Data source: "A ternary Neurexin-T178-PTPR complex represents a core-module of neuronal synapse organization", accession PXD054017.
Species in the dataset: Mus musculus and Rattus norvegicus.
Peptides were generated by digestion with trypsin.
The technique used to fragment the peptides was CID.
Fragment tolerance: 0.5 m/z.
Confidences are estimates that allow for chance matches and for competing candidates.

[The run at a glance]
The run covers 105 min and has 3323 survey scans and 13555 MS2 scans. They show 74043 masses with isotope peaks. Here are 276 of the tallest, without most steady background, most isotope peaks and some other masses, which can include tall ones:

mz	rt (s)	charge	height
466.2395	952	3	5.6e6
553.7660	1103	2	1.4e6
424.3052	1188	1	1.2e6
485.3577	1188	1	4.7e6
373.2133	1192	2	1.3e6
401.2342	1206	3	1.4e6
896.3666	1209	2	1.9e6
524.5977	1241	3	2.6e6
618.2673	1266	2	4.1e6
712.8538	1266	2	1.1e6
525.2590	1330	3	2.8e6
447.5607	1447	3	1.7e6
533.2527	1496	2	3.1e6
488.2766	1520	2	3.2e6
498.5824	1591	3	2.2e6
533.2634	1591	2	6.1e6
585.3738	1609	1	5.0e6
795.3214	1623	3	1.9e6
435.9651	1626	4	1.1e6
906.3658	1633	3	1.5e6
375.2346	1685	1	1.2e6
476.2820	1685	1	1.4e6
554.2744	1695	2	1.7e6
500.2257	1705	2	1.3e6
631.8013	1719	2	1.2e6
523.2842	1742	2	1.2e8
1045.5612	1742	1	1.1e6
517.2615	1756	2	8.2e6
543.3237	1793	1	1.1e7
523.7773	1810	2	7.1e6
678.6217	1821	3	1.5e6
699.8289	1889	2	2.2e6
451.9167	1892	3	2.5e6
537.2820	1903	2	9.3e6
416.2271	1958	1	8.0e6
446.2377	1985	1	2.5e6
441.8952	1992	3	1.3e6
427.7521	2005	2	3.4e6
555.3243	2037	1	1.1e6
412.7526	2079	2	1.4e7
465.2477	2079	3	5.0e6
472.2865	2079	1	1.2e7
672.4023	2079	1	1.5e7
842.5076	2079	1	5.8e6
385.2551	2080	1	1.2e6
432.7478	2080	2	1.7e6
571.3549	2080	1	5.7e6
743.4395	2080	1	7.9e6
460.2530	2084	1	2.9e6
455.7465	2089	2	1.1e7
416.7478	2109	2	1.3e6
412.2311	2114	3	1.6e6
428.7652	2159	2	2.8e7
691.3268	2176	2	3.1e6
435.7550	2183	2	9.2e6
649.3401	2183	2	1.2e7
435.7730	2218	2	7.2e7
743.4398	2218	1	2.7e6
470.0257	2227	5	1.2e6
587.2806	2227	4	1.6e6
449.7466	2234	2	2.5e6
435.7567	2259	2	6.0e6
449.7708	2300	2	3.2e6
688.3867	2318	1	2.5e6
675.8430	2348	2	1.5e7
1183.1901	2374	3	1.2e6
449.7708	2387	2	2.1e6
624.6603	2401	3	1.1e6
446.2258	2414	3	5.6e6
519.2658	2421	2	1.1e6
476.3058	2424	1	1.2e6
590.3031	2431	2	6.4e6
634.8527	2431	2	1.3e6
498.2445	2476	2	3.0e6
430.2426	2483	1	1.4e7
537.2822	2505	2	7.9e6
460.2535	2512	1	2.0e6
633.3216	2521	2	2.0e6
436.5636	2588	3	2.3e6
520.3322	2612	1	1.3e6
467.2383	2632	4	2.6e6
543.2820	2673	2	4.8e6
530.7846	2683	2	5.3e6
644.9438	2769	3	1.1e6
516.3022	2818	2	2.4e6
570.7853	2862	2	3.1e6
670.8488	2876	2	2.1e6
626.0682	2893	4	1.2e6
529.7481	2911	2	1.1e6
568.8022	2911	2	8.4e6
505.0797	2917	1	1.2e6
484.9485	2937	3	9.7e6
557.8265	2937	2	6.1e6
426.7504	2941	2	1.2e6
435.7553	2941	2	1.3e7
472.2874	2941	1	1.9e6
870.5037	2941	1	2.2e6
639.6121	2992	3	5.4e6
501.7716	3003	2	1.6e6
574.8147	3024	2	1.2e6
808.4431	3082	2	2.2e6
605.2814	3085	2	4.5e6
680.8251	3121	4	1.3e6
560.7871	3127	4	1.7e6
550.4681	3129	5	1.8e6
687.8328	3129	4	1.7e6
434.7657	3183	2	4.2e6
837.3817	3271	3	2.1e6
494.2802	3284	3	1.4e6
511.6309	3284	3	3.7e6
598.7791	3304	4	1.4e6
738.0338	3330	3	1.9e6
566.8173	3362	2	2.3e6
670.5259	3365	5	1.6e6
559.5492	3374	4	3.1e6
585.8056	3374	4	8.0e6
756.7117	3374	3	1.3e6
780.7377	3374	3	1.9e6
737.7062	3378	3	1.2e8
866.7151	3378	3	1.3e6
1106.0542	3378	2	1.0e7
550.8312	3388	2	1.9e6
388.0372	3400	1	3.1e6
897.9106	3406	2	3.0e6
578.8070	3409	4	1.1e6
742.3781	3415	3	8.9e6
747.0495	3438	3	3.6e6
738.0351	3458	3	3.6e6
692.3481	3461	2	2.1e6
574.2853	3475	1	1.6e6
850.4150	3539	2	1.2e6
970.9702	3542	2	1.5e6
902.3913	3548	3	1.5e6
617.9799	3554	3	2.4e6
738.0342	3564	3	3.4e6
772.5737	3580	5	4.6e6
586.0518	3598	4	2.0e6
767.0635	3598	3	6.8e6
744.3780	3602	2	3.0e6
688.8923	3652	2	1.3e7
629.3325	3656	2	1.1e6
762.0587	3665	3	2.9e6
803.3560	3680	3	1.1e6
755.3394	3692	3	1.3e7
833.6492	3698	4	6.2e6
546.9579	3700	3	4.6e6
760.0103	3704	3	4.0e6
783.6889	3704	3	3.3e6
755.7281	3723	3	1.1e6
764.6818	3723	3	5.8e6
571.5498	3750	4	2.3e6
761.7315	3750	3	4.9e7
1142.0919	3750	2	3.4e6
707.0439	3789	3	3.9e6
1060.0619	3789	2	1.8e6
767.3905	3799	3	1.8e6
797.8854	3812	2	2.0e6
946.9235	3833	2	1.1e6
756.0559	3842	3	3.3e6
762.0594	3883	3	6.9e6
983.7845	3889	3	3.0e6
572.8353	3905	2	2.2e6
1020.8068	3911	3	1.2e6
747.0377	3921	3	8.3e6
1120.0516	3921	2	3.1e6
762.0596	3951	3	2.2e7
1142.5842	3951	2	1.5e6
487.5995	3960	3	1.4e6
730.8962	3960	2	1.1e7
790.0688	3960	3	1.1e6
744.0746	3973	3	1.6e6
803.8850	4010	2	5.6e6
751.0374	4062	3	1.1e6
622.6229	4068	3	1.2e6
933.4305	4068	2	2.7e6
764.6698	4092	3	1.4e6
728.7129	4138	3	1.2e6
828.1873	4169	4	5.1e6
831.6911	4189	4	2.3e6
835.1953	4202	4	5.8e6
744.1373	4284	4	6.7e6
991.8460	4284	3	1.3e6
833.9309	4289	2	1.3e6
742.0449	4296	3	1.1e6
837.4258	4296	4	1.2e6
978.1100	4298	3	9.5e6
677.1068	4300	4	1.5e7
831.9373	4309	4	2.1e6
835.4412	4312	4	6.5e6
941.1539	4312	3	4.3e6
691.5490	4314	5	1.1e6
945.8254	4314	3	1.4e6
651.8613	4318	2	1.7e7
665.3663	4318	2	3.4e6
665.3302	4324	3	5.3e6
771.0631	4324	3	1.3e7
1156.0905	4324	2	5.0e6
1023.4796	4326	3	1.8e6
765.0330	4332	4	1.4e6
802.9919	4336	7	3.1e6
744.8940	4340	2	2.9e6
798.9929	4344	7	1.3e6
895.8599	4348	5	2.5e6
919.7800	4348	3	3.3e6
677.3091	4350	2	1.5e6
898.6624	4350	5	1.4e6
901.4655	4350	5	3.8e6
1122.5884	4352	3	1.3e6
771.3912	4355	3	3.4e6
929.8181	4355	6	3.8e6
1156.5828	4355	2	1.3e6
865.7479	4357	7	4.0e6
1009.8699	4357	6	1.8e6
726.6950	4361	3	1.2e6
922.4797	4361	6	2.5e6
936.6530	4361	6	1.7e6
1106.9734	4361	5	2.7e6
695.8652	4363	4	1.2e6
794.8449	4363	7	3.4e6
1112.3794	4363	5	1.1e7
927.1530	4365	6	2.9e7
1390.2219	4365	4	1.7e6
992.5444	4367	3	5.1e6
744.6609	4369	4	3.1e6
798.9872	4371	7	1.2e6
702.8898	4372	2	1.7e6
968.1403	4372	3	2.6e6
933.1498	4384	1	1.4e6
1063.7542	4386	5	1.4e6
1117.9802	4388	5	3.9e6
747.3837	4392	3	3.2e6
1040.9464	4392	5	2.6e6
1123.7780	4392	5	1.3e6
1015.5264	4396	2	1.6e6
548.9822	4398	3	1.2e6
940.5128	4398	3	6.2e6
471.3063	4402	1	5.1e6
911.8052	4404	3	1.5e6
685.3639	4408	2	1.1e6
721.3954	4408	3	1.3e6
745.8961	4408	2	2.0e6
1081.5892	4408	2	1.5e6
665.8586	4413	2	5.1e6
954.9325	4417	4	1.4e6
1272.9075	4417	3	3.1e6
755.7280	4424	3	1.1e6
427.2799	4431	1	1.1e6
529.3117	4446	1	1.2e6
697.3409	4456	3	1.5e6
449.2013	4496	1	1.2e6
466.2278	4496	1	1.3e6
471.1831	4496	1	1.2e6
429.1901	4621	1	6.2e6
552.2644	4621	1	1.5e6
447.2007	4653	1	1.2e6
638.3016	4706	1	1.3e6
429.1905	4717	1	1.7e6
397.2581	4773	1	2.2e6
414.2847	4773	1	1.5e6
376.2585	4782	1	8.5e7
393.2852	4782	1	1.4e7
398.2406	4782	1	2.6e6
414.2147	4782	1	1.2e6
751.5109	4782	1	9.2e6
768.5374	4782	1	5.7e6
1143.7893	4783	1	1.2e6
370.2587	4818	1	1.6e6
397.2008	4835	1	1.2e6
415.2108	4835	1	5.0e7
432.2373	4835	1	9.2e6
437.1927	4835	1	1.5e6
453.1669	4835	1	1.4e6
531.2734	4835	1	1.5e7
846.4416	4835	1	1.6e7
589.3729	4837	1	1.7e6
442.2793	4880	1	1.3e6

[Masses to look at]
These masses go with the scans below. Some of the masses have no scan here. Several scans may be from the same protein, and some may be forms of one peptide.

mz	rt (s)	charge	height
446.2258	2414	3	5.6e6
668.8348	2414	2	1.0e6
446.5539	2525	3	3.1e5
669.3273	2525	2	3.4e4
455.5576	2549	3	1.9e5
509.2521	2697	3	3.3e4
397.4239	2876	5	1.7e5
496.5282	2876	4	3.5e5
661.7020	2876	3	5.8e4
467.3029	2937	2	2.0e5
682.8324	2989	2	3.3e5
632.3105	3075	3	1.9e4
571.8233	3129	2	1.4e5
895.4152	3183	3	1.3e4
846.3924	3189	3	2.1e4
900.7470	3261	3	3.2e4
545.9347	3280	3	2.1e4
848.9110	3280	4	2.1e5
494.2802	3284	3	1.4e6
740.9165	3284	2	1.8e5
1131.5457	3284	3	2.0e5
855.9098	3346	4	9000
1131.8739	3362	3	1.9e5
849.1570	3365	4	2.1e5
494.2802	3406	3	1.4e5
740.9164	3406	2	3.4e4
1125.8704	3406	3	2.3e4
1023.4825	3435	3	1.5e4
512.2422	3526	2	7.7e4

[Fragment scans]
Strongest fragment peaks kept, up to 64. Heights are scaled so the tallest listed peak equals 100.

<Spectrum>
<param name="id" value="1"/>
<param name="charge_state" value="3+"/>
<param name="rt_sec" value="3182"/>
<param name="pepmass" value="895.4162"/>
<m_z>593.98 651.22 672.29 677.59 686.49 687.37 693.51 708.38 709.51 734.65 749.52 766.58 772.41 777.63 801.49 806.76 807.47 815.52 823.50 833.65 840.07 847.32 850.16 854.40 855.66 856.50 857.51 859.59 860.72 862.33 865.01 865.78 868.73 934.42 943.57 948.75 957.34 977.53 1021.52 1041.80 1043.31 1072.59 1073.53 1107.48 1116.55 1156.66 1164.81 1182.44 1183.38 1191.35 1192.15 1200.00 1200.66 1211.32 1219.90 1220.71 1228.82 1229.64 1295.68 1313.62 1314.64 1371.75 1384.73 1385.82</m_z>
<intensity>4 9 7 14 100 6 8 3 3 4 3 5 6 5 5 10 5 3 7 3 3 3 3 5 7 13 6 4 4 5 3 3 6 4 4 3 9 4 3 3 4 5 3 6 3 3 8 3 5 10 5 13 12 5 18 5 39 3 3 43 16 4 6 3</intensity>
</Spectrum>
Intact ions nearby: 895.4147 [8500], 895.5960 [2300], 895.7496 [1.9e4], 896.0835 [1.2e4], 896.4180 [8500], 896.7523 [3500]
Fragment matches:
y8	772.41
y10 +WN	1072.59
y13 +PGS	1313.62
y14 +A	1384.73
b7	693.51
b8 +Y	856.50
b9 +S	943.57
b12^2 +NEN	651.22
b13 +A	1371.75
b13^2	686.49
b16^2 +PGS	806.76
b18^2 +WN	957.34
b23^2	1200.00
b24^2 +G	1228.82
b13-H2O^2	677.59
b23-H2O^2	1191.35
b24-H2O^2 or b24-NH3^2	1219.90
b8+i	857.51
y10+i	1073.53
y13+i	1314.64
y14+i	1385.82
Proposed sequence: RPAISPAYSNENAPGSWNGDQDAGPL
Confidence: confident
Source protein: Neuroligin-3 (Nlgn3, Q8BYM5, Mus musculus)

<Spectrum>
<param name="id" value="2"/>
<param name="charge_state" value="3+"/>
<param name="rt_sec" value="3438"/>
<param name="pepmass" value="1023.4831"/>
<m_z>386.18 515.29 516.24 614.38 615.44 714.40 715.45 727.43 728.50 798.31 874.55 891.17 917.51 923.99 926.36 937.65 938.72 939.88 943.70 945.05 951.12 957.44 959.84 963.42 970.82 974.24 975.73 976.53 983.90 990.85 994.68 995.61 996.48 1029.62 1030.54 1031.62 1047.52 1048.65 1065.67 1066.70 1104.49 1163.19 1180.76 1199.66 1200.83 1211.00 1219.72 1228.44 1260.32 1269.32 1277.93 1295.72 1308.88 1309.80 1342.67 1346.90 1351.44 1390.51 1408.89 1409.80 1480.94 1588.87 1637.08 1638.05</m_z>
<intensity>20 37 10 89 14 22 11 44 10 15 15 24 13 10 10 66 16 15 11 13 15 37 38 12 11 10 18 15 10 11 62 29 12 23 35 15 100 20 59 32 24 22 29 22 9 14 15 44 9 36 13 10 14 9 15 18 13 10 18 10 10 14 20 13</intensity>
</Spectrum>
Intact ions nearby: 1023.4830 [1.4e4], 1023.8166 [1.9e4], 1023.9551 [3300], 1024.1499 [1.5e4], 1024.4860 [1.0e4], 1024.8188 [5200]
Fragment matches:
y3 +NPR	386.18
y4 +E	515.29
y5 +V	614.38
y6 +L	727.43
y8 +PL	937.65
y9 +G	994.68
y10 +A	1065.67
y11 +D	1180.76
y12 +Q	1308.88
y15^2 +NGD	798.31
y16^2 +W	891.17
y18^2 +GS	963.42
y21^2 +NAP	1104.49
y24^2 +SNE	1269.32
b10	1047.52
b15	1588.87
b18^2 +GDQ	945.05
b24^2	1228.44
b25^2 +V	1277.93
y24-H2O^2	1260.32
b10-NH3	1030.54
y4+i	516.24
y5+i	615.44
y6+i	728.50
y8+i	938.72
y9+i	995.61
b10-NH3+i	1031.62
y12+i	1309.80
Proposed sequence: ISPAYSNENAPGSWNGDQDAGPLLVENPR
Confidence: confident
Source protein: Neuroligin-3 (Nlgn3, Q8BYM5, Mus musculus)

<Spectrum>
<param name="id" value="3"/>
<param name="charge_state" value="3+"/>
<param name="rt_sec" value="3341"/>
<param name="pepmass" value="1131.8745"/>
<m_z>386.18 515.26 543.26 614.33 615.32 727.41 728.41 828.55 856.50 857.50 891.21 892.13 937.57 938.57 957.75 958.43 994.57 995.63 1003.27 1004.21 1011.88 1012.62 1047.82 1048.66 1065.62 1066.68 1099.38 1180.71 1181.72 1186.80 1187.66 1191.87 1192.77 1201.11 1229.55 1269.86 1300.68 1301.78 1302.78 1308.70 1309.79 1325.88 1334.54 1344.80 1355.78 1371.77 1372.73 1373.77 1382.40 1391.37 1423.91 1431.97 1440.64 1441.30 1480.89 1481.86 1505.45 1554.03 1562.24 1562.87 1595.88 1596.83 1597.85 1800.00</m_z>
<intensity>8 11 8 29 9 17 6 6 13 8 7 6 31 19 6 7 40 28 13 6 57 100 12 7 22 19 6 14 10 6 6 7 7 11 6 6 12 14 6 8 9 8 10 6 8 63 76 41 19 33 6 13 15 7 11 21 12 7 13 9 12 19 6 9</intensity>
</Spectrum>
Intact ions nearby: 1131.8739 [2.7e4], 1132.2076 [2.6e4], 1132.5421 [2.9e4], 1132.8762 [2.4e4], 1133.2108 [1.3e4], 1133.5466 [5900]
Relative to scan 2, this peptide measures about 325.17 Da heavier. The peaks in common include that scan's y4, y5, y6, y8, y9, y10, y11 and y12.
Fragment matches:
y3 +NPR	386.18
y4 +E	515.26
y5 +V	614.33
y6 +L	727.41
y8 +PL	937.57
y9 +G	994.57
y10 +A	1065.62
y11 +D	1180.71
y12 +Q	1308.70
y13 +D	1423.91
y14 +G	1480.89
y15 +N[Deamidated]	1595.88
y19^2	1011.88
y20^2 +A	1047.82
y24^2	1269.86
b8	856.50
b11 +SNE	1186.80
b12 +N	1300.68
b13 +A	1371.77
b18^2	957.75
b26^2	1334.54
a8	828.55
y5+i	615.32
y6+i	728.41
b8+i	857.50
y8+i	938.57
y9+i	995.63
y11+i	1181.72
Proposed sequence: RPAISPAYSNENAPGSWN[Deamidated]GDQDAGPLLVENPR
Confidence: likely
Alternative assignments: RPAISPAYSN[Deamidated]ENAPGSWNGDQDAGPLLVENPR (unlikely); RPAISPAYSNEN[Deamidated]APGSWNGDQDAGPLLVENPR (unlikely)
Positional isomers that this scan does not fully resolve.
Source protein: Neuroligin-3 (Nlgn3, Q8BYM5, Mus musculus)

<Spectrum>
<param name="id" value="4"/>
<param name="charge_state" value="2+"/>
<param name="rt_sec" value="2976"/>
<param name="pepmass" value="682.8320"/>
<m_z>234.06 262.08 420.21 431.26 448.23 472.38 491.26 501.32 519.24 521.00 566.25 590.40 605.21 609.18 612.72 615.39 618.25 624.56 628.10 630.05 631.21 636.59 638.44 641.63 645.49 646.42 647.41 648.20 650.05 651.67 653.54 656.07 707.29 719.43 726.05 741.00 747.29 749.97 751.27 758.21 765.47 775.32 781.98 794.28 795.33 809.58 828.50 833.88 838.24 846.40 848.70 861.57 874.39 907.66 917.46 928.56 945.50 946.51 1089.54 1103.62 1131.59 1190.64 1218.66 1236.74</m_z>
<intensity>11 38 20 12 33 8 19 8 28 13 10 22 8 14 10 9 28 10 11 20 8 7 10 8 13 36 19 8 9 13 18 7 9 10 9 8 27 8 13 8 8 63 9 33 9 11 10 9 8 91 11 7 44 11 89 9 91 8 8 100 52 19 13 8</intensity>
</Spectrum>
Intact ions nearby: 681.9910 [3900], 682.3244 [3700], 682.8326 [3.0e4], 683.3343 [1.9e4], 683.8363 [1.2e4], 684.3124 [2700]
Fragment matches: no ion series assigned
Proposed sequence: no reliable match

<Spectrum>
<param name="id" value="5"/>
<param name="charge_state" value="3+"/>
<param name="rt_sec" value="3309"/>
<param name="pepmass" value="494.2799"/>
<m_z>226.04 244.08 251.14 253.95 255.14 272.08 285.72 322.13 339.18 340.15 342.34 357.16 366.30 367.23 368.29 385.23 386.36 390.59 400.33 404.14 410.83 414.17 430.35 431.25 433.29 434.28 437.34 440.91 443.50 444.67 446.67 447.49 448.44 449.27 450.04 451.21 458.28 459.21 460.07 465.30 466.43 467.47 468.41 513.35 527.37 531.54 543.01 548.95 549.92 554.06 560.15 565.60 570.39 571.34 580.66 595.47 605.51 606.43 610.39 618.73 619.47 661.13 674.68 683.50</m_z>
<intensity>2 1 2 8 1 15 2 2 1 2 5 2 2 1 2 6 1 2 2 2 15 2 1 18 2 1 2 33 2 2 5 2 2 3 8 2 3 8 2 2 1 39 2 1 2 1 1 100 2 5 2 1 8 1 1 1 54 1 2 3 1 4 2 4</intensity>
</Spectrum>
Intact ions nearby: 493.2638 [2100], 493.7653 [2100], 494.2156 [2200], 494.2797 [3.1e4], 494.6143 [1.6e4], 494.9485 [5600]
Fragment matches:
y5	570.39
y6 +I	683.50
y6^2	342.34
y7^2 +H	410.83
y8^2 +L	467.47
y9^2 +Y	548.95
b3 +[Formyl]-DQL	385.23
a3	357.16
b2 or y2	272.08
y10^2 or b10^2	605.51
b3+i	386.36
y5+i	571.34
Proposed sequence: [Formyl]-DQLYLHIGLKPR
Confidence: likely
Source protein: Neuroligin-3 (Nlgn3, Q8BYM5, Mus musculus) (or a close relative), if the peptide is right

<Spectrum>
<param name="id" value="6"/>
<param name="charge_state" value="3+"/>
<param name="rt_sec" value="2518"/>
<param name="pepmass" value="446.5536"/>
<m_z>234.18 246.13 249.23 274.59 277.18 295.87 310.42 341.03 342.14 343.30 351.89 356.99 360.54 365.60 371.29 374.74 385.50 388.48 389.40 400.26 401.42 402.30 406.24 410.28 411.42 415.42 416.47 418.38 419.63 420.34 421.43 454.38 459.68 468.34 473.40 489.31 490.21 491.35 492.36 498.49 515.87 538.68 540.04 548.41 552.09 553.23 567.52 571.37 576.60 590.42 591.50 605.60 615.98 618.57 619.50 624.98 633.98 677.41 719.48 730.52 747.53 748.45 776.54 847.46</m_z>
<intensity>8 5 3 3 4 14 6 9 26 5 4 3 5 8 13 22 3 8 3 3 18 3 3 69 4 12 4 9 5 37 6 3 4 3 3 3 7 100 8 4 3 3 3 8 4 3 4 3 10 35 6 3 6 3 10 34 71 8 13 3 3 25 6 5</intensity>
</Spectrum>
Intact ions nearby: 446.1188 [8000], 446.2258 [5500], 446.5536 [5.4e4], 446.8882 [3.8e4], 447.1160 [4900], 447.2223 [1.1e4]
Fragment matches:
y2 +SK	234.18
y3 +W	420.34
y4 +A	491.35
y5 +V	590.42
y5^2	295.87
y6 +E	719.48
y9^2 +RFE	576.60
y10^2 +N[Deamidated]	633.98
b5	619.50
b6 +E	748.45
b6^2	374.74
b7 +V	847.46
y10-H2O^2	624.98
b7-H2O^2	415.42
y3+i	421.43
y4+i	492.36
y5+i	591.50
Proposed sequence: AN[Deamidated]RFEEVAWSK
Confidence: probable
Source protein: Neuroligin-3 (Nlgn3, Q8BYM5, Mus musculus)

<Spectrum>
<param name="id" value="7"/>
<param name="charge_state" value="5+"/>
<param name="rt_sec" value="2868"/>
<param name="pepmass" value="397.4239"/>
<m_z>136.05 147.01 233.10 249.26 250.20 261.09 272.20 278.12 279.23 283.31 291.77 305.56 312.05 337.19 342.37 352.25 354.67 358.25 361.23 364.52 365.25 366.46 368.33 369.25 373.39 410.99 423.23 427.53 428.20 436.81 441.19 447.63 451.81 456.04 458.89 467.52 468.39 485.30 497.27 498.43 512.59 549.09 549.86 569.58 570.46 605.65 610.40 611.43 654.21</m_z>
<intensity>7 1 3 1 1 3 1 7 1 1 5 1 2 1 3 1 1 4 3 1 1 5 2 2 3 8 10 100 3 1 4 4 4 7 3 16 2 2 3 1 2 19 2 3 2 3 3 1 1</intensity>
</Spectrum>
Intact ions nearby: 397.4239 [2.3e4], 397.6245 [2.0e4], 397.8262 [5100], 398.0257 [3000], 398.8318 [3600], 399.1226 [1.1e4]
Fragment matches:
y8^2	467.52
y9^2 +Y	549.09
y10^2 +L	605.65
b2 +YN	278.12
b2-NH3	261.09
Proposed sequence: YNPRDQLYLHIGLKPR
Confidence: confident
Source protein: Neuroligin-3 (Nlgn3, Q8BYM5, Mus musculus)

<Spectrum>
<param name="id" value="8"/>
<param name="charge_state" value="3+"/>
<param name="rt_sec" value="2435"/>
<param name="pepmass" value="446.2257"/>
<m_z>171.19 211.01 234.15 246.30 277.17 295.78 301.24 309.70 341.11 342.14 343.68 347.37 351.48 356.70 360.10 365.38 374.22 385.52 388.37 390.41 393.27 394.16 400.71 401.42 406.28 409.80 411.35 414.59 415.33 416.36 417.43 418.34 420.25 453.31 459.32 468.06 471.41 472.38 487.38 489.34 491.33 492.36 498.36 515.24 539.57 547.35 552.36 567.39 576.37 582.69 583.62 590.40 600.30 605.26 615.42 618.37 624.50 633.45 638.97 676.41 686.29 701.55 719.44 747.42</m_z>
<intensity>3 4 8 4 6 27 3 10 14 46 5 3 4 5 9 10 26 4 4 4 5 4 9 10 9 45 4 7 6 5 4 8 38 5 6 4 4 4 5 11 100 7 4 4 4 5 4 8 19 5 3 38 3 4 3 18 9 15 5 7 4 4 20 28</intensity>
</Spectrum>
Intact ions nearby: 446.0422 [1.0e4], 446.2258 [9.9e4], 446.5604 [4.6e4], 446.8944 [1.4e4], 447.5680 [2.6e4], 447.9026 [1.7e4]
Relative to scan 6, the neutral mass is about 0.98 Da lighter. The peaks in common include that scan's y2, y3, y4, y5, y5^2, y6 and y9^2.
Fragment matches:
y2 +SK	234.15
y3 +W	420.25
y4 +A	491.33
y5 +V	590.40
y5^2	295.78
y6 +E	719.44
y6^2	360.10
y8^2 +FE	498.36
y9^2 +R	576.37
y10^2 +N	633.45
b3 +ANR	342.14
b4 +F	489.34
b5 +E	618.37
b5^2	309.70
b6 +E	747.42
b6^2	374.22
b8^2 +VA	459.32
b9^2 +W	552.36
y10-H2O^2	624.50
b6-H2O^2	365.38
y4+i	492.36
Proposed sequence: ANRFEEVAWSK
Confidence: confident
Source protein: Neuroligin-3 (Nlgn3, Q8BYM5, Mus musculus)

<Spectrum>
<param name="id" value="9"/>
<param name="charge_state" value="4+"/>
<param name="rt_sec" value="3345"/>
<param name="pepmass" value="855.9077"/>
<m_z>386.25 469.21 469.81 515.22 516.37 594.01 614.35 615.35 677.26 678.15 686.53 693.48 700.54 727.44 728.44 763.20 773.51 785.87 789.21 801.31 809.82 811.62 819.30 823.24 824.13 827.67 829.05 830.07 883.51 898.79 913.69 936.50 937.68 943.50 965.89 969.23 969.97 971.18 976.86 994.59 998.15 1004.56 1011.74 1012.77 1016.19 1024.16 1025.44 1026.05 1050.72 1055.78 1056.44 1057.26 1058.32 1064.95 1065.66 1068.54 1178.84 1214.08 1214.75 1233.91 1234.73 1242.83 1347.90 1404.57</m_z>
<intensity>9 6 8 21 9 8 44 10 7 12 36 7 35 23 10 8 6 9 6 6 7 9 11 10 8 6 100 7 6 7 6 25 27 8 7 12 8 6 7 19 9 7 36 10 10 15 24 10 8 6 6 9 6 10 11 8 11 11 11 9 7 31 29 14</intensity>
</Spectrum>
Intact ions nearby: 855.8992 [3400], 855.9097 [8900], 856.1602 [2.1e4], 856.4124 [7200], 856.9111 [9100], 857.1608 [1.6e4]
Compared with scan 2, this peptide measures about 352.17 Da heavier. Recurring here: that scan's y3, y4, y5, y6, y8, y9 and y10. Shifted by that mass, divided by the ion's charge: that scan's b24^2 to 1404.57 (b27^2 here).
Fragment matches:
y3 +NPR	386.25
y4 +E	515.22
y5 +V	614.35
y6 +L	727.44
y8 +PL	937.68
y8^2	469.21
y9 +G	994.59
y10 +A	1065.66
y18^2	976.86
y19^2 +P	1025.44
b7	693.48
b9 +YS	943.50
b11^2 +NE	594.01
b13^2 +NA	686.53
b20^2	1057.26
b22^2 +QD	1178.84
b23^2 +A	1214.08
b24^2 +G	1242.83
b26^2 +PL	1347.90
b27^2 +L	1404.57
y4+i	516.37
y5+i	615.35
y6+i	728.44
Proposed sequence: RPAISPAYSNENAPGS[Formyl]WNGDQDAGPLLVENPR
Confidence: likely
Source protein: Neuroligin-3 (Nlgn3, Q8BYM5, Mus musculus), if the peptide is right

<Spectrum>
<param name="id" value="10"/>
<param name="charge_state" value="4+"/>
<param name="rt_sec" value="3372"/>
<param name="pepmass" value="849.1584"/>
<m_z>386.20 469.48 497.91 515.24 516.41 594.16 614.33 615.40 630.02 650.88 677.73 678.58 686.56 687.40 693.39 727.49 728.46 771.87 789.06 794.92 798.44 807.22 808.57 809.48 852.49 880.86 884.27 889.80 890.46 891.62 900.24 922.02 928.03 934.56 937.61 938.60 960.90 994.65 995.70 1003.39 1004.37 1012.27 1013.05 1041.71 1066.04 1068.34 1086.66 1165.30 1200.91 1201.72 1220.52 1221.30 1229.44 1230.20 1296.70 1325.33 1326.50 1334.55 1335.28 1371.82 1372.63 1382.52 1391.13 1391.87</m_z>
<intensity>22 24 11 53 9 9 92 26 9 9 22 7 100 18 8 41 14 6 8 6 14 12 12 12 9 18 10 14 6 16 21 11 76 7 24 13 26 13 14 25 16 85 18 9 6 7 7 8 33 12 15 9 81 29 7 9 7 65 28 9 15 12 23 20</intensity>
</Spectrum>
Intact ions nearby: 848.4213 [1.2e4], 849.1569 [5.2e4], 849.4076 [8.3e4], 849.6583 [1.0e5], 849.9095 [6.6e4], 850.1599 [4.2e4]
Compared with scan 2, the neutral mass is about 325.18 Da heavier. Recurring here: that scan's y3, y4, y5, y6, y8, y9 and y16^2. Shifted by that mass, divided by the ion's charge: that scan's b24^2 to 1391.13 (b27^2 here).
Fragment matches:
y3 +NPR	386.20
y4 +E	515.24
y5 +V	614.33
y6 +L	727.49
y8 +PL	937.61
y8^2	469.48
y9 +G	994.65
y9^2	497.91
y16^2	891.62
y19^2 +PGS	1012.27
b7	693.39
b12^2	650.88
b13^2 +A	686.56
b16^2 +PGS	807.22
b17^2 +W	900.24
b22^2	1165.30
b23^2 +A	1200.91
b24^2 +G	1229.44
b26^2 +PL	1334.55
b27^2 +L	1391.13
b26-H2O^2	1325.33
y4+i	516.41
y5+i	615.40
y6+i	728.46
y8+i	938.60
Proposed sequence: RPAISPAYSNENAPGSWN[Deamidated]GDQDAGPLLVENPR
Confidence: likely
Alternative assignments: RPAISPAYSNENAPGSWNGDQ[Deamidated]DAGPLLVENPR (unlikely)
Positional isomers that this scan does not fully resolve.
Source protein: Neuroligin-3 (Nlgn3, Q8BYM5, Mus musculus), if the peptide is right

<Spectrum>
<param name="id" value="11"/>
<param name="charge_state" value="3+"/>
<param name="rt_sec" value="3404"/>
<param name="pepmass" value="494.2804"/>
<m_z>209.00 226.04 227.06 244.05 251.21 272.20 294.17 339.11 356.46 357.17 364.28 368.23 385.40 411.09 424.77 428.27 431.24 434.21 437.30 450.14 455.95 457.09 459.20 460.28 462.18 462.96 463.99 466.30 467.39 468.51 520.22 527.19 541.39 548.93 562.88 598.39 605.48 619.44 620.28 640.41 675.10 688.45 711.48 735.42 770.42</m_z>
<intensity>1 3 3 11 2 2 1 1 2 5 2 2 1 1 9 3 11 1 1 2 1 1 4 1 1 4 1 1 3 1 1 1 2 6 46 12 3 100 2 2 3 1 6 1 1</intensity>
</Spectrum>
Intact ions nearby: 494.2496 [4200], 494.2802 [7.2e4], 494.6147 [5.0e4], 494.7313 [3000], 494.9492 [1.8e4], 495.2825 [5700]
Fragment matches:
y2 +PR	272.20
y3 +K[Formyl]	428.27
y5 +GL	598.39
y6 +I	711.48
y6^2	356.46
y7^2 +H	424.77
y9^2 +YL	562.88
y10^2 +L	619.44
b2 +DQ	244.05
b3 +L	357.17
b2-H2O	226.04
b2-NH3	227.06
Proposed sequence: DQLYLHIGLK[Formyl]PR
Confidence: probable
Source protein: Neuroligin-3 (Nlgn3, Q8BYM5, Mus musculus) (or a close relative)

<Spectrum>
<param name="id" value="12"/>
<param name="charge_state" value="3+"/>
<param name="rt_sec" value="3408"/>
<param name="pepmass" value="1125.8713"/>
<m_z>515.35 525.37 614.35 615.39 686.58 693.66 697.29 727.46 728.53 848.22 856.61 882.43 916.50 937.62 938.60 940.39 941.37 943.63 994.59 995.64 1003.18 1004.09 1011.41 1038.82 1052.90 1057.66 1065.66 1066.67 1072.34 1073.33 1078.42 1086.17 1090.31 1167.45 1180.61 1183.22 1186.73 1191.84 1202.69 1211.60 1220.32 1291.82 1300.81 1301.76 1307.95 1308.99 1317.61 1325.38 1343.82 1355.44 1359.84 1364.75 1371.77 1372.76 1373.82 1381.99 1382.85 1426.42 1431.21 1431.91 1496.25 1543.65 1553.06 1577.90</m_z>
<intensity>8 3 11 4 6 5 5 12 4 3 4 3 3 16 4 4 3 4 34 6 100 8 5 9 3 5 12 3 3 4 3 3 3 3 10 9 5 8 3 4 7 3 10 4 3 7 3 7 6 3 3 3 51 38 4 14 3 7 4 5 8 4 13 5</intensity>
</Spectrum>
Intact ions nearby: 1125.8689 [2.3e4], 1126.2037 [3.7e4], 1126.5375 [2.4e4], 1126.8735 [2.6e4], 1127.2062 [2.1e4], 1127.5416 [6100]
Fragment matches:
y4	515.35
y5 +V	614.35
y6 +L	727.46
y8 +PL	937.62
y9 +G	994.59
y10 +A	1065.66
y11 +D	1180.61
y12 +Q[Ammonia-loss]	1291.82
y15 +NGD	1577.90
y16^2 +W	882.43
y19^2 +PGS	1003.18
y20^2 +A	1038.82
y27^2	1426.42
b5	525.37
b8 +PAY	856.61
b9 +S	943.63
b10 +N	1057.66
b11 +E	1186.73
b12 +N	1300.81
b13 +A	1371.77
b23^2	1191.84
b24^2 +G	1220.32
b26^2 +PL	1325.38
b27^2 +L	1381.99
b28^2 +V	1431.21
b30^2 or y30-H2O^2	1553.06
y5+i	615.39
y6+i	728.53
y8+i	938.60
y9+i	995.64
y10+i	1066.67
b12+i	1301.76
b13+i	1372.76
Proposed sequence: RPAISPAYSNENAPGSWNGDQ[Ammonia-loss]DAGPLLVENPR
Confidence: possible
Alternative assignments: RPAISPAYSNENAPGSWN[Ammonia-loss]GDQDAGPLLVENPR (unlikely)
Positional isomers that this scan does not fully resolve.
Source protein: Neuroligin-3 (Nlgn3, Q8BYM5, Mus musculus), if the peptide is right

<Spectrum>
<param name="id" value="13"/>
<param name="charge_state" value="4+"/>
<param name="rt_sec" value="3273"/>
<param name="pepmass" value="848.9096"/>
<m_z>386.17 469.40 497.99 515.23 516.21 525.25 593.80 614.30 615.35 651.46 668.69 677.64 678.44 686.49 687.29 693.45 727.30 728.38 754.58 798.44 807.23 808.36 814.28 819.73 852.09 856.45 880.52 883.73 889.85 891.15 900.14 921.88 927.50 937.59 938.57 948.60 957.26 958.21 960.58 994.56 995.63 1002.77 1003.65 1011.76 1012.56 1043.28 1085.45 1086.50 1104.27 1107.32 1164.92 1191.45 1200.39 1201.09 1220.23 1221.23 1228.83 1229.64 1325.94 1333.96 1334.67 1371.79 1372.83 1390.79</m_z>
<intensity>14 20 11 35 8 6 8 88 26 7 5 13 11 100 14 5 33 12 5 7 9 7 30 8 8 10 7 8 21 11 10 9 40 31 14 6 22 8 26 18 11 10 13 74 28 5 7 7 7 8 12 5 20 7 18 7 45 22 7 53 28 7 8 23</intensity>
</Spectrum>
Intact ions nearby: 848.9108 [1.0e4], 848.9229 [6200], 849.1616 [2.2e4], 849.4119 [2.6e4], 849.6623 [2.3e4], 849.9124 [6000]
Relative to scan 2, this peptide measures about 324.18 Da heavier. Recurring here: scan 2's y3, y4, y5, y6, y8, y9 and y21^2. Shifted by that mass: scan 2's b10 to 1371.79 (b13 here).
Fragment matches:
y3 +NPR	386.17
y4 +E	515.23
y5 +V	614.30
y6 +L	727.30
y8 +PL	937.59
y8^2	469.40
y9 +G	994.56
y9^2	497.99
y19^2	1011.76
y21^2 +NA	1104.27
b5	525.25
b7 +PA	693.45
b8 +Y	856.45
b11^2 +SNE	593.80
b13 +NA	1371.79
b13^2	686.49
b16^2 +PGS	807.23
b17^2 +W	900.14
b18^2 +N	957.26
b22^2	1164.92
b23^2 +A	1200.39
b24^2 +G	1228.83
b26^2 +PL	1333.96
y16^2 or b17-H2O^2	891.15
y4+i	516.21
y5+i	615.35
y6+i	728.38
y8+i	938.57
y9+i	995.63
Proposed sequence: RPAISPAYSNENAPGSWNGDQDAGPLLVENPR
Confidence: confident
Source protein: Neuroligin-3 (Nlgn3, Q8BYM5, Mus musculus)

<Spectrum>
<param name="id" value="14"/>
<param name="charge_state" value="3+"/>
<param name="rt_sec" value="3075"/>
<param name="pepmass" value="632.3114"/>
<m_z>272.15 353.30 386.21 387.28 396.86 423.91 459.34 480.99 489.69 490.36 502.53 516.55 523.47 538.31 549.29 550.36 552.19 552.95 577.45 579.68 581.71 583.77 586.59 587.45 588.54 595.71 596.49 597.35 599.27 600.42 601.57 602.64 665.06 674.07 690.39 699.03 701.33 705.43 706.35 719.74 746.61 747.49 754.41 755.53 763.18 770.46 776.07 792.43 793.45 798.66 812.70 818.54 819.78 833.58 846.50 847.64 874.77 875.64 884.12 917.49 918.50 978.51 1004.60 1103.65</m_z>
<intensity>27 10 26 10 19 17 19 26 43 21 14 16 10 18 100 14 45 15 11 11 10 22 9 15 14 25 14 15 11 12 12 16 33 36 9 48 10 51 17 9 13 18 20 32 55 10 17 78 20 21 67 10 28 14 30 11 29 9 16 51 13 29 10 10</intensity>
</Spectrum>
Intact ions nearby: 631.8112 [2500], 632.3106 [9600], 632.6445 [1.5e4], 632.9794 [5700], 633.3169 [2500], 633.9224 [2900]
Against scan 8, the neutral mass is about 558.26 Da heavier. Recurring here: scan 8's b8^2 and b9^2. Shifted by that mass: that scan's y2 to 792.43 (y6 here), y3 to 978.51 (y7 here).
Fragment matches:
y2 +PR	272.15
y3 +N	386.21
y4 +Y	549.29
y5 +K[Formyl]	705.43
y5^2	353.30
y6 +S	792.43
y6^2	396.86
y7 +W	978.51
y7^2	489.69
b7^2	423.91
b8 +A	917.49
b8^2	459.34
b9 +W	1103.65
b9^2	552.19
b10^2 +S	595.71
b11^2 +K[Formyl]	674.07
b12^2 +Y	755.53
b13^2 +N	812.70
b11-H2O^2	665.06
b7 or y13-H2O^2	846.50
y4+i	550.36
y5+i	706.35
y6+i	793.45
b8+i	918.50
Proposed sequence: ANRFEEVAWSK[Formyl]YNPR
Confidence: probable
Source protein: Neuroligin-3 (Nlgn3, Q8BYM5, Mus musculus)

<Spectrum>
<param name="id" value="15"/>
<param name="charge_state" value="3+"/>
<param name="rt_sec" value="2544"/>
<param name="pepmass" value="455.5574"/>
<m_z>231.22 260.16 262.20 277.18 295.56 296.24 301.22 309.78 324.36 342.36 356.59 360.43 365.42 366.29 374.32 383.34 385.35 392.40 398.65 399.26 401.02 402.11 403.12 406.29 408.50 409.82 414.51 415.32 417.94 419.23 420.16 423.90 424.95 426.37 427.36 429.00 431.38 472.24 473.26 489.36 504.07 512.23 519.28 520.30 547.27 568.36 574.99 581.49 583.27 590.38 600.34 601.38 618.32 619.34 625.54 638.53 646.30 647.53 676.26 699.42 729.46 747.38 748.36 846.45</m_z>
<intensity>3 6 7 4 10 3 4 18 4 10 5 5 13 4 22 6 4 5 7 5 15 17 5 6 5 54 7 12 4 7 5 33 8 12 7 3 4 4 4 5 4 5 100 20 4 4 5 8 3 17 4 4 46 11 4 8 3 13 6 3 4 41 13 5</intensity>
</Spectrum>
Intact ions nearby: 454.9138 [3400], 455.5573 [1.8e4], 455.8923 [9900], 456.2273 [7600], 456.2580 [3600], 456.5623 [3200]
Relative to scan 8, the neutral mass is about 28.00 Da heavier. Shared peaks include scan 8's b4. Moved by the same mass, divided by the ion's charge: that scan's y2 to 262.20, y4 to 519.28, y8^2 to 512.23, y9^2 to 590.38, y10^2 to 647.53.
Fragment matches:
y2 +S[Formyl]K	262.20
y4 +AW	519.28
y8^2	512.23
y9^2 +R	590.38
y10^2 +N	647.53
b4	489.36
b7 +EEV	846.45
b7^2	423.90
y9-H2O^2	581.49
y10-H2O^2	638.53
b4-NH3	472.24
b5^2 or y5^2	309.78
b6-H2O^2 or y6-H2O^2	365.42
y6^2 or b6^2	374.32
y5 or b5	618.32
y6 or b6	747.38
y4+i	520.30
Proposed sequence: ANRFEEVAWS[Formyl]K
Confidence: possible
Source protein: Neuroligin-3 (Nlgn3, Q8BYM5, Mus musculus), if the peptide is right

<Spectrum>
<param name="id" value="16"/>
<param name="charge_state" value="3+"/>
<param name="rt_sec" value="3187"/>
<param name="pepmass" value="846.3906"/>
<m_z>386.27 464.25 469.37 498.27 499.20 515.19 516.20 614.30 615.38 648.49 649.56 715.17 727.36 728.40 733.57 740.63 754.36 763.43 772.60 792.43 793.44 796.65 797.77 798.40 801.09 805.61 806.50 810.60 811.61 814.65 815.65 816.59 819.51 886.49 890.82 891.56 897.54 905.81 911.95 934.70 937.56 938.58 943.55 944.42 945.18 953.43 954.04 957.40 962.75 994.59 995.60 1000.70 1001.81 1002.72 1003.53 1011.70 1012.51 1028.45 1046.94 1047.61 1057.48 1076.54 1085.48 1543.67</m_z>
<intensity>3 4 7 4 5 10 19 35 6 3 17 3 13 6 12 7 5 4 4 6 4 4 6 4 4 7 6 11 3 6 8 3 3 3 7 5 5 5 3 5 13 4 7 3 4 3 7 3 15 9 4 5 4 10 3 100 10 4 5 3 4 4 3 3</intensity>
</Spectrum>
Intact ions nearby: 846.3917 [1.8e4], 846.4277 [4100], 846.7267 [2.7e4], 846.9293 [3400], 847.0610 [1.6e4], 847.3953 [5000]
Relative to scan 2, the neutral mass is about 531.28 Da lighter. Recurring here: scan 2's y3, y4, y5, y6, y8 and y9. Moved by the same mass: that scan's b10 to 516.20 (b5 here), b15 to 1057.48 (b10 here).
Fragment matches:
y3 +NPR	386.27
y4 +E	515.19
y5 +V	614.30
y6 +L	727.36
y8 +PL	937.56
y8^2	469.37
y9 +G	994.59
y19^2	1011.70
y20^2 +A	1046.94
b5	516.20
b10	1057.48
b15	1543.67
b21^2	1076.54
y10-H2O	1047.61
b5-NH3	499.20
b19^2 or y18^2	962.75
y6+i	728.40
y8+i	938.58
y9+i	995.60
Proposed sequence: SNENAPGSWNGDQDAGPLLVENPR
Confidence: confident
Source protein: Neuroligin-3 (Nlgn3, Q8BYM5, Mus musculus)

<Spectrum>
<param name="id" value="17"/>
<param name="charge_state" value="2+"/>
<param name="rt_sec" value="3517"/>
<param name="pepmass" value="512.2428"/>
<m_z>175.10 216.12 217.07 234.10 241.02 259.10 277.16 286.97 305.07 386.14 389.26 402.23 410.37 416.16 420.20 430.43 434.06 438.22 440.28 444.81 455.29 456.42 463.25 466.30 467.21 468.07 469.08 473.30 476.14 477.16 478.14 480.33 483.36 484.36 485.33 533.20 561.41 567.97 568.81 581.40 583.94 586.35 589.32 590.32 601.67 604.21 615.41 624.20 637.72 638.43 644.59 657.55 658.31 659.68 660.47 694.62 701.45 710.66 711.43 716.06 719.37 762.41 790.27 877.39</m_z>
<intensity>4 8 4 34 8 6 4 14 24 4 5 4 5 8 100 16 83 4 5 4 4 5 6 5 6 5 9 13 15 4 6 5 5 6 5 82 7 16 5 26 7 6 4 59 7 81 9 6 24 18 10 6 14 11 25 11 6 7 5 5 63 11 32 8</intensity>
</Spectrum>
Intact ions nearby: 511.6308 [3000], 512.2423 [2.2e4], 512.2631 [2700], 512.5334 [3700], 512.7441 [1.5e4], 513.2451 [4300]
Relative to scan 8, this peptide measures about 313.18 Da lighter. The peaks in common include that scan's y2, y3, y5 and y6. Shifted by that mass: that scan's b5 to 305.07 (b2 here), b6 to 434.06 (b3 here).
Fragment matches:
y2 +SK	234.10
y3 +W	420.20
y5 +VA	590.32
y6 +E	719.37
b2 +[Formyl]-FE	305.07
b3 +E	434.06
b4 +V	533.20
b5 +A	604.21
b6 +W	790.27
b7 +S	877.39
y2-H2O	216.12
y3-H2O	402.23
y4-H2O	473.30
b2-H2O	286.97
b3-H2O	416.16
a2	277.16
Proposed sequence: [Formyl]-FEEVAWSK
Confidence: probable
Source protein: Neuroligin-3 (Nlgn3, Q8BYM5, Mus musculus)

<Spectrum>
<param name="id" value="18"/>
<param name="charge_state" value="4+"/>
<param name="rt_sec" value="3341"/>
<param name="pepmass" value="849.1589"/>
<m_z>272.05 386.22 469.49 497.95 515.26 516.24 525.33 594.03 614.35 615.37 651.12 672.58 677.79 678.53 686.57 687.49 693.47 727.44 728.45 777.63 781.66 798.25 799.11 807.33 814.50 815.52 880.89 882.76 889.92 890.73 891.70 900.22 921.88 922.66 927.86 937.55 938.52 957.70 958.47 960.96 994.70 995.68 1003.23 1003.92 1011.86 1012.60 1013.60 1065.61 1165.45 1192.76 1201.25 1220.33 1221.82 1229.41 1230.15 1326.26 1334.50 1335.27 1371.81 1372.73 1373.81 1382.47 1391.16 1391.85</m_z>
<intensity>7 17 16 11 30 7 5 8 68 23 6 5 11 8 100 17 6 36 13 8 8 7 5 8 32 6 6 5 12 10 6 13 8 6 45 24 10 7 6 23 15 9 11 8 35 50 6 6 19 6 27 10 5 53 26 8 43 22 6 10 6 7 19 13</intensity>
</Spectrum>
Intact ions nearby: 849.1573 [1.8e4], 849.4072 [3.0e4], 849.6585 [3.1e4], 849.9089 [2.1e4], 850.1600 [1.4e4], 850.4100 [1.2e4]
Compared with scan 13, this peptide measures about 1.00 Da heavier. Recurring here: that scan's y4, y5, y6, y8, y8^2, y9, y9^2 and y19^2.
Fragment matches:
y2 +PR	272.05
y3 +N	386.22
y4 +E	515.26
y5 +V	614.35
y6 +L	727.44
y8 +PL	937.55
y8^2	469.49
y9 +G	994.70
y9^2	497.95
y10 +A	1065.61
y19^2	1011.86
b5	525.33
b7 +PA	693.47
b11^2	594.03
b13 +NA	1371.81
b13^2	686.57
b16^2 +PGS	807.33
b17^2 +W	900.22
b18^2 +N[Deamidated]	957.70
b22^2	1165.45
b24^2 +AG	1229.41
b26^2 +PL	1334.50
y19-H2O^2	1003.23
y4+i	516.24
y5+i	615.37
y6+i	728.45
y8+i	938.52
y9+i	995.68
Proposed sequence: RPAISPAYSNENAPGSWN[Deamidated]GDQDAGPLLVENPR
Confidence: possible
Alternative assignments: RPAISPAYSN[Deamidated]ENAPGSWNGDQDAGPLLVENPR (unlikely); RPAISPAYSNEN[Deamidated]APGSWNGDQDAGPLLVENPR (unlikely)
Positional isomers that this scan does not fully resolve.
Source protein: Neuroligin-3 (Nlgn3, Q8BYM5, Mus musculus)

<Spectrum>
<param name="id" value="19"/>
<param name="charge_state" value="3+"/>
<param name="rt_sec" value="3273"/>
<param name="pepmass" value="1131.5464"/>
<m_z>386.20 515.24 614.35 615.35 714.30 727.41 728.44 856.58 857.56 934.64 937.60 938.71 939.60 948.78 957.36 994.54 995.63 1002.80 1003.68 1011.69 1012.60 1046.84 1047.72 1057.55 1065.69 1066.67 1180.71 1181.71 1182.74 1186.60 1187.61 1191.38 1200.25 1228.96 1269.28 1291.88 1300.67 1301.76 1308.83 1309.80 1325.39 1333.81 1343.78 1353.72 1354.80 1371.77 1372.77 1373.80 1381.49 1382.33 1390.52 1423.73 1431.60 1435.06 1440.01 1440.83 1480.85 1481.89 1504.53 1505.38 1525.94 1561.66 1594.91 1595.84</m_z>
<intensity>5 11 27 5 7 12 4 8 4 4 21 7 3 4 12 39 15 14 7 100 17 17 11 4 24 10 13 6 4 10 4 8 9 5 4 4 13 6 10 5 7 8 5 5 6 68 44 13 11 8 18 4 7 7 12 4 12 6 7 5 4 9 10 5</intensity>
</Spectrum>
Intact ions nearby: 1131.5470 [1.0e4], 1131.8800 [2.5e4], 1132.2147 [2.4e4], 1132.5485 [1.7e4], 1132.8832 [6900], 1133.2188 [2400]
Same neutral mass as scan 13, in a different charge state and at about the same time. Shared peaks include that scan's b26^2, y3, y4, y5, y6, y8, y9 and y19^2.
Fragment matches:
y3 +NPR	386.20
y4 +E	515.24
y5 +V	614.35
y6 +L	727.41
y8 +PL	937.60
y9 +G	994.54
y10 +A	1065.69
y11 +D	1180.71
y12 +Q	1308.83
y13 +D	1423.73
y14 +G	1480.85
y15 +N	1594.91
y17^2 +SW	934.64
y19^2 +PG	1011.69
y20^2 +A	1046.84
y24^2	1269.28
b8	856.58
b10 +SN	1057.55
b11 +E	1186.60
b12 +N	1300.67
b13 +A	1371.77
b18^2	957.36
b23^2	1200.25
b26^2 +GPL	1333.81
b27^2 +L	1390.52
b28^2 +V	1440.01
b29^2 +E	1504.53
b13-H2O	1353.72
b27-H2O^2	1381.49
y5+i	615.35
y6+i	728.44
b8+i	857.56
y8+i	938.71
y9+i	995.63
y10+i	1066.67
y11+i	1181.71
b11+i	1187.61
b12+i	1301.76
y12+i	1309.80
b13+i	1372.77
y14+i	1481.89
y15+i	1595.84
Proposed sequence: RPAISPAYSNENAPGSWNGDQDAGPLLVENPR
Confidence: confident
Source protein: Neuroligin-3 (Nlgn3, Q8BYM5, Mus musculus)

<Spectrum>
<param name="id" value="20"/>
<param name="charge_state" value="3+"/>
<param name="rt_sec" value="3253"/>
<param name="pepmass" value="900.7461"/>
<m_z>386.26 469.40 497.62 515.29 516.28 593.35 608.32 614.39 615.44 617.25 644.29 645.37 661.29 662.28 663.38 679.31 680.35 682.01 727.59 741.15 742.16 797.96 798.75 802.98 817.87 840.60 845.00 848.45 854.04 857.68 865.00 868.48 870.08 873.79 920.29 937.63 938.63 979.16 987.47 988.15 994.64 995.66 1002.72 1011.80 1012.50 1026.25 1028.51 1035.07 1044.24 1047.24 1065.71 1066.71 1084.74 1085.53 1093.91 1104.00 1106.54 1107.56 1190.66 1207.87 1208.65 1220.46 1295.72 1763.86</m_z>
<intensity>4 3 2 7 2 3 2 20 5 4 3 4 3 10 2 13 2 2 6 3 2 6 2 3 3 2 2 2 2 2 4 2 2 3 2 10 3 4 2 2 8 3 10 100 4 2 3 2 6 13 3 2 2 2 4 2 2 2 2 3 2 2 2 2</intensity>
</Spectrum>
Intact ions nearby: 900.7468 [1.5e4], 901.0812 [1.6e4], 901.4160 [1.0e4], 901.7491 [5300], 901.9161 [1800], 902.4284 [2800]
Compared with scan 16, the neutral mass is about 163.07 Da heavier. The peaks in common include that scan's y4, y5, y6, y8, y8^2, y9, y19^2 and y20^2. Shifted by that mass: that scan's b5 to 679.31 (b6 here), b10 to 1220.46 (b11 here).
Fragment matches:
y3 +NPR	386.26
y4 +E	515.29
y5 +V	614.39
y6 +L	727.59
y7 +L	840.60
y8 +P	937.63
y8^2	469.40
y9 +G	994.64
y10 +A	1065.71
y14^2	741.15
y15^2 +N	797.96
y19^2	1011.80
y20^2 +A	1047.24
y21^2 +N	1104.00
b5	608.32
b6 +A	679.31
b9 +PGS	920.29
b10 +W	1106.54
b11 +N	1220.46
b16^2	854.04
b20^2	1044.24
y19-H2O^2	1002.72
b6-H2O	661.29
b6-NH3	662.28
b16-H2O^2	845.00
b20-H2O^2	1035.07
y4+i	516.28
y5+i	615.44
b6-NH3+i	663.38
b6+i	680.35
y8+i	938.63
y9+i	995.66
y10+i	1066.71
b10+i	1107.56
Proposed sequence: YSNENAPGSWNGDQDAGPLLVENPR
Confidence: confident
Source protein: Neuroligin-3 (Nlgn3, Q8BYM5, Mus musculus)

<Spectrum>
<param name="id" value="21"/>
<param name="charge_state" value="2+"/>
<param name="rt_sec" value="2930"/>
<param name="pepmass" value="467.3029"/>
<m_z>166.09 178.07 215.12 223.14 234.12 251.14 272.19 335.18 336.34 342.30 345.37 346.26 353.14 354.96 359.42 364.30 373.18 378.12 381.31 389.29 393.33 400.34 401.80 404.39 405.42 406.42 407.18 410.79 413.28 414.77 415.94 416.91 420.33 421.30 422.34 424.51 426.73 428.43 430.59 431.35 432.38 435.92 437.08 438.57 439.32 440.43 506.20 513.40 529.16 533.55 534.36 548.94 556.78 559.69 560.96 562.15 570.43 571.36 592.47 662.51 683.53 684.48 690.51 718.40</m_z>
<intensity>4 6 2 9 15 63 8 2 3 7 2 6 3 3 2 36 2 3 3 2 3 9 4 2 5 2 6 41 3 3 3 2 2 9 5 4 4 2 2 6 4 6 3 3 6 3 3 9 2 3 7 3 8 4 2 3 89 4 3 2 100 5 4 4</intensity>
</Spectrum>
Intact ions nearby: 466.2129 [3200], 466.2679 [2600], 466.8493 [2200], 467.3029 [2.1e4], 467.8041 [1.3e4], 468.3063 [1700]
Fragment matches:
y2 +PR	272.19
y3 +K	400.34
y4 +L	513.40
y5 +G	570.43
y6 +I	683.53
y7^2 +H	410.79
b2 +LH	251.14
b3 +I	364.30
b4 +G	421.30
b5 +L	534.36
b6 +K	662.51
b2-NH3	234.12
b3-H2O	346.26
a2	223.14
a3	336.34
y5+i	571.36
y6+i	684.48
Proposed sequence: LHIGLKPR
Confidence: confident
Source protein: Neuroligin-3 (Nlgn3, Q8BYM5, Mus musculus) (or a close relative)

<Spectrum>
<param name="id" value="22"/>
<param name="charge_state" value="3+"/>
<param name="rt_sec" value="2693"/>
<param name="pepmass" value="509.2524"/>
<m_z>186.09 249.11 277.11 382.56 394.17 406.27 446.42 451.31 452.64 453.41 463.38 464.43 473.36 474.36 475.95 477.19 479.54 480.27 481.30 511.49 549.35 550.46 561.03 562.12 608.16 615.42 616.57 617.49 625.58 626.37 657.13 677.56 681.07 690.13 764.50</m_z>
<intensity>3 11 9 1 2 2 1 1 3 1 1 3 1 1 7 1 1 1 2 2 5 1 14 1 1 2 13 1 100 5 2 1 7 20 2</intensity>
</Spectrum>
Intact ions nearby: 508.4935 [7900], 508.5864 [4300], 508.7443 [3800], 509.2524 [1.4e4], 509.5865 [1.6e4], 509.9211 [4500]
Fragment matches:
y4	549.35
y6 +SK	764.50
y7^2 +W	475.95
y8^2 +A	511.49
y9^2 +V	561.03
y10^2 +E	625.58
y11^2 +E	690.13
b2 +FE	277.11
b3 +E	406.27
y10-H2O^2	616.57
y11-H2O^2	681.07
a2	249.11
y4+i	550.46
Proposed sequence: FEEVAWSKYNPR
Confidence: confident
Source protein: Neuroligin-3 (Nlgn3, Q8BYM5, Mus musculus)

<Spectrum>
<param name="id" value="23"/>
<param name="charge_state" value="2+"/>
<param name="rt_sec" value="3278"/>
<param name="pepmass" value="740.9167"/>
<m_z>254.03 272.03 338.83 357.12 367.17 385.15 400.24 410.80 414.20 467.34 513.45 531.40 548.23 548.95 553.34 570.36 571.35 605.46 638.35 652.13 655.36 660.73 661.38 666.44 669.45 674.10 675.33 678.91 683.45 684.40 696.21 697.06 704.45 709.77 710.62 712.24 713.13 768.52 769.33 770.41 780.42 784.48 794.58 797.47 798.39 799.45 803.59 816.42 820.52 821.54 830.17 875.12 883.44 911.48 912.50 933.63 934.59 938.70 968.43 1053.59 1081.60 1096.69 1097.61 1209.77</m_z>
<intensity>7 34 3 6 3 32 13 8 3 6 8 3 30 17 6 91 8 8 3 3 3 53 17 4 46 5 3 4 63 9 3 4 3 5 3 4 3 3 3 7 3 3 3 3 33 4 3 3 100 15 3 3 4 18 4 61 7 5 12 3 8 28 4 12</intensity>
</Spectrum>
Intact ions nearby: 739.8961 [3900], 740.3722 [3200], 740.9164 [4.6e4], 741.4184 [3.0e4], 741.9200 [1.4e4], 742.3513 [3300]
Compared with scan 21, the neutral mass is about 547.23 Da heavier. Recurring here: that scan's y3, y4, y5, y6 and y7^2. Shifted by that mass: scan 21's b2 to 798.39 (b6 here), b3 to 911.48 (b7 here), b4 to 968.43 (b8 here), b5 to 1081.60 (b9 here).
Fragment matches:
y3 +KPR	400.24
y4 +L	513.45
y5 +G	570.36
y6 +I	683.45
y7 +H	820.52
y7^2	410.80
y8 +L	933.63
y8^2	467.34
y9 +Y	1096.69
y9^2	548.95
y10 +L	1209.77
y11^2 +Q	669.45
b2 +[Formyl]-DQ	272.03
b3 +L	385.15
b4 +Y	548.23
b5 +L	661.38
b6 +H	798.39
b7 +I	911.48
b8 +G	968.43
b9 +L	1081.60
y5-NH3	553.34
y6-NH3	666.44
y7-NH3	803.59
b3-H2O	367.17
b6-H2O	780.42
a3	357.12
a6	770.41
a7	883.44
a9	1053.59
y5+i	571.35
y6+i	684.40
b6+i	799.45
y7+i	821.54
b7+i	912.50
y8+i	934.59
y9+i	1097.61
Proposed sequence: [Formyl]-DQLYLHIGLKPR
Confidence: probable
Source protein: Neuroligin-3 (Nlgn3, Q8BYM5, Mus musculus) (or a close relative)

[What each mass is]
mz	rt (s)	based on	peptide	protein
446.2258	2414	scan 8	ANRFEEVAWSK	Nlgn3
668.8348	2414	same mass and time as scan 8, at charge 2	ANRFEEVAWSK	Nlgn3
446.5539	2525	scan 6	AN[Deamidated]RFEEVAWSK	Nlgn3
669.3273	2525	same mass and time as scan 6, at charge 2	AN[Deamidated]RFEEVAWSK	Nlgn3
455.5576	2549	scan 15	ANRFEEVAWS[Formyl]K (uncertain)	Nlgn3, if the peptide is right
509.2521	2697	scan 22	FEEVAWSKYNPR	Nlgn3
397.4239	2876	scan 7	YNPRDQLYLHIGLKPR	Nlgn3
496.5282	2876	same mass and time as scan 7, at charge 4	YNPRDQLYLHIGLKPR	Nlgn3
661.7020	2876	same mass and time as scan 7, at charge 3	YNPRDQLYLHIGLKPR	Nlgn3
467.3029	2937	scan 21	LHIGLKPR	Nlgn3 (or a close relative)
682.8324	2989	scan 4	unknown	-
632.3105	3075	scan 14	ANRFEEVAWSK[Formyl]YNPR	Nlgn3
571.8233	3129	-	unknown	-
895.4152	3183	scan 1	RPAISPAYSNENAPGSWNGDQDAGPL	Nlgn3
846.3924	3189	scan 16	SNENAPGSWNGDQDAGPLLVENPR	Nlgn3
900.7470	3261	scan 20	YSNENAPGSWNGDQDAGPLLVENPR	Nlgn3
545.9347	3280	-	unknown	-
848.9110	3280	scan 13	RPAISPAYSNENAPGSWNGDQDAGPLLVENPR	Nlgn3
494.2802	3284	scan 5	[Formyl]-DQLYLHIGLKPR (uncertain)	Nlgn3 (or a close relative), if the peptide is right
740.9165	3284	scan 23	[Formyl]-DQLYLHIGLKPR	Nlgn3 (or a close relative)
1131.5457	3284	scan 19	RPAISPAYSNENAPGSWNGDQDAGPLLVENPR	Nlgn3
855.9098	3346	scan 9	RPAISPAYSNENAPGS[Formyl]WNGDQDAGPLLVENPR (uncertain)	Nlgn3, if the peptide is right
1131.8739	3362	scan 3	RPAISPAYSNENAPGSWN[Deamidated]GDQDAGPLLVENPR (site uncertain)	Nlgn3
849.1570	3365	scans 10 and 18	RPAISPAYSNENAPGSWN[Deamidated]GDQDAGPLLVENPR (uncertain)	Nlgn3, if the peptide is right
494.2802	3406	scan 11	DQLYLHIGLK[Formyl]PR	Nlgn3 (or a close relative)
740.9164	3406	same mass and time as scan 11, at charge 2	DQLYLHIGLK[Formyl]PR	Nlgn3 (or a close relative)
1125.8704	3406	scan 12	RPAISPAYSNENAPGSWNGDQ[Ammonia-loss]DAGPLLVENPR (only a guess)	Nlgn3, if the peptide is right
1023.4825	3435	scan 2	ISPAYSNENAPGSWNGDQDAGPLLVENPR	Nlgn3
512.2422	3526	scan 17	[Formyl]-FEEVAWSK	Nlgn3

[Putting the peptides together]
- Scans 1, 2, 3, 6, 7, 8, 11, 13, 14, 16, 17, 18, 19, 20, 21, 22 and 23: 12 peptides of Neuroligin-3 (Nlgn3, Q8BYM5, Mus musculus). These scans cover residues 562-588 and 648-679 of its 825 residues. 2 of the peptides could also come from a close relative. Scans 5, 9, 10, 12 and 15 may belong here too.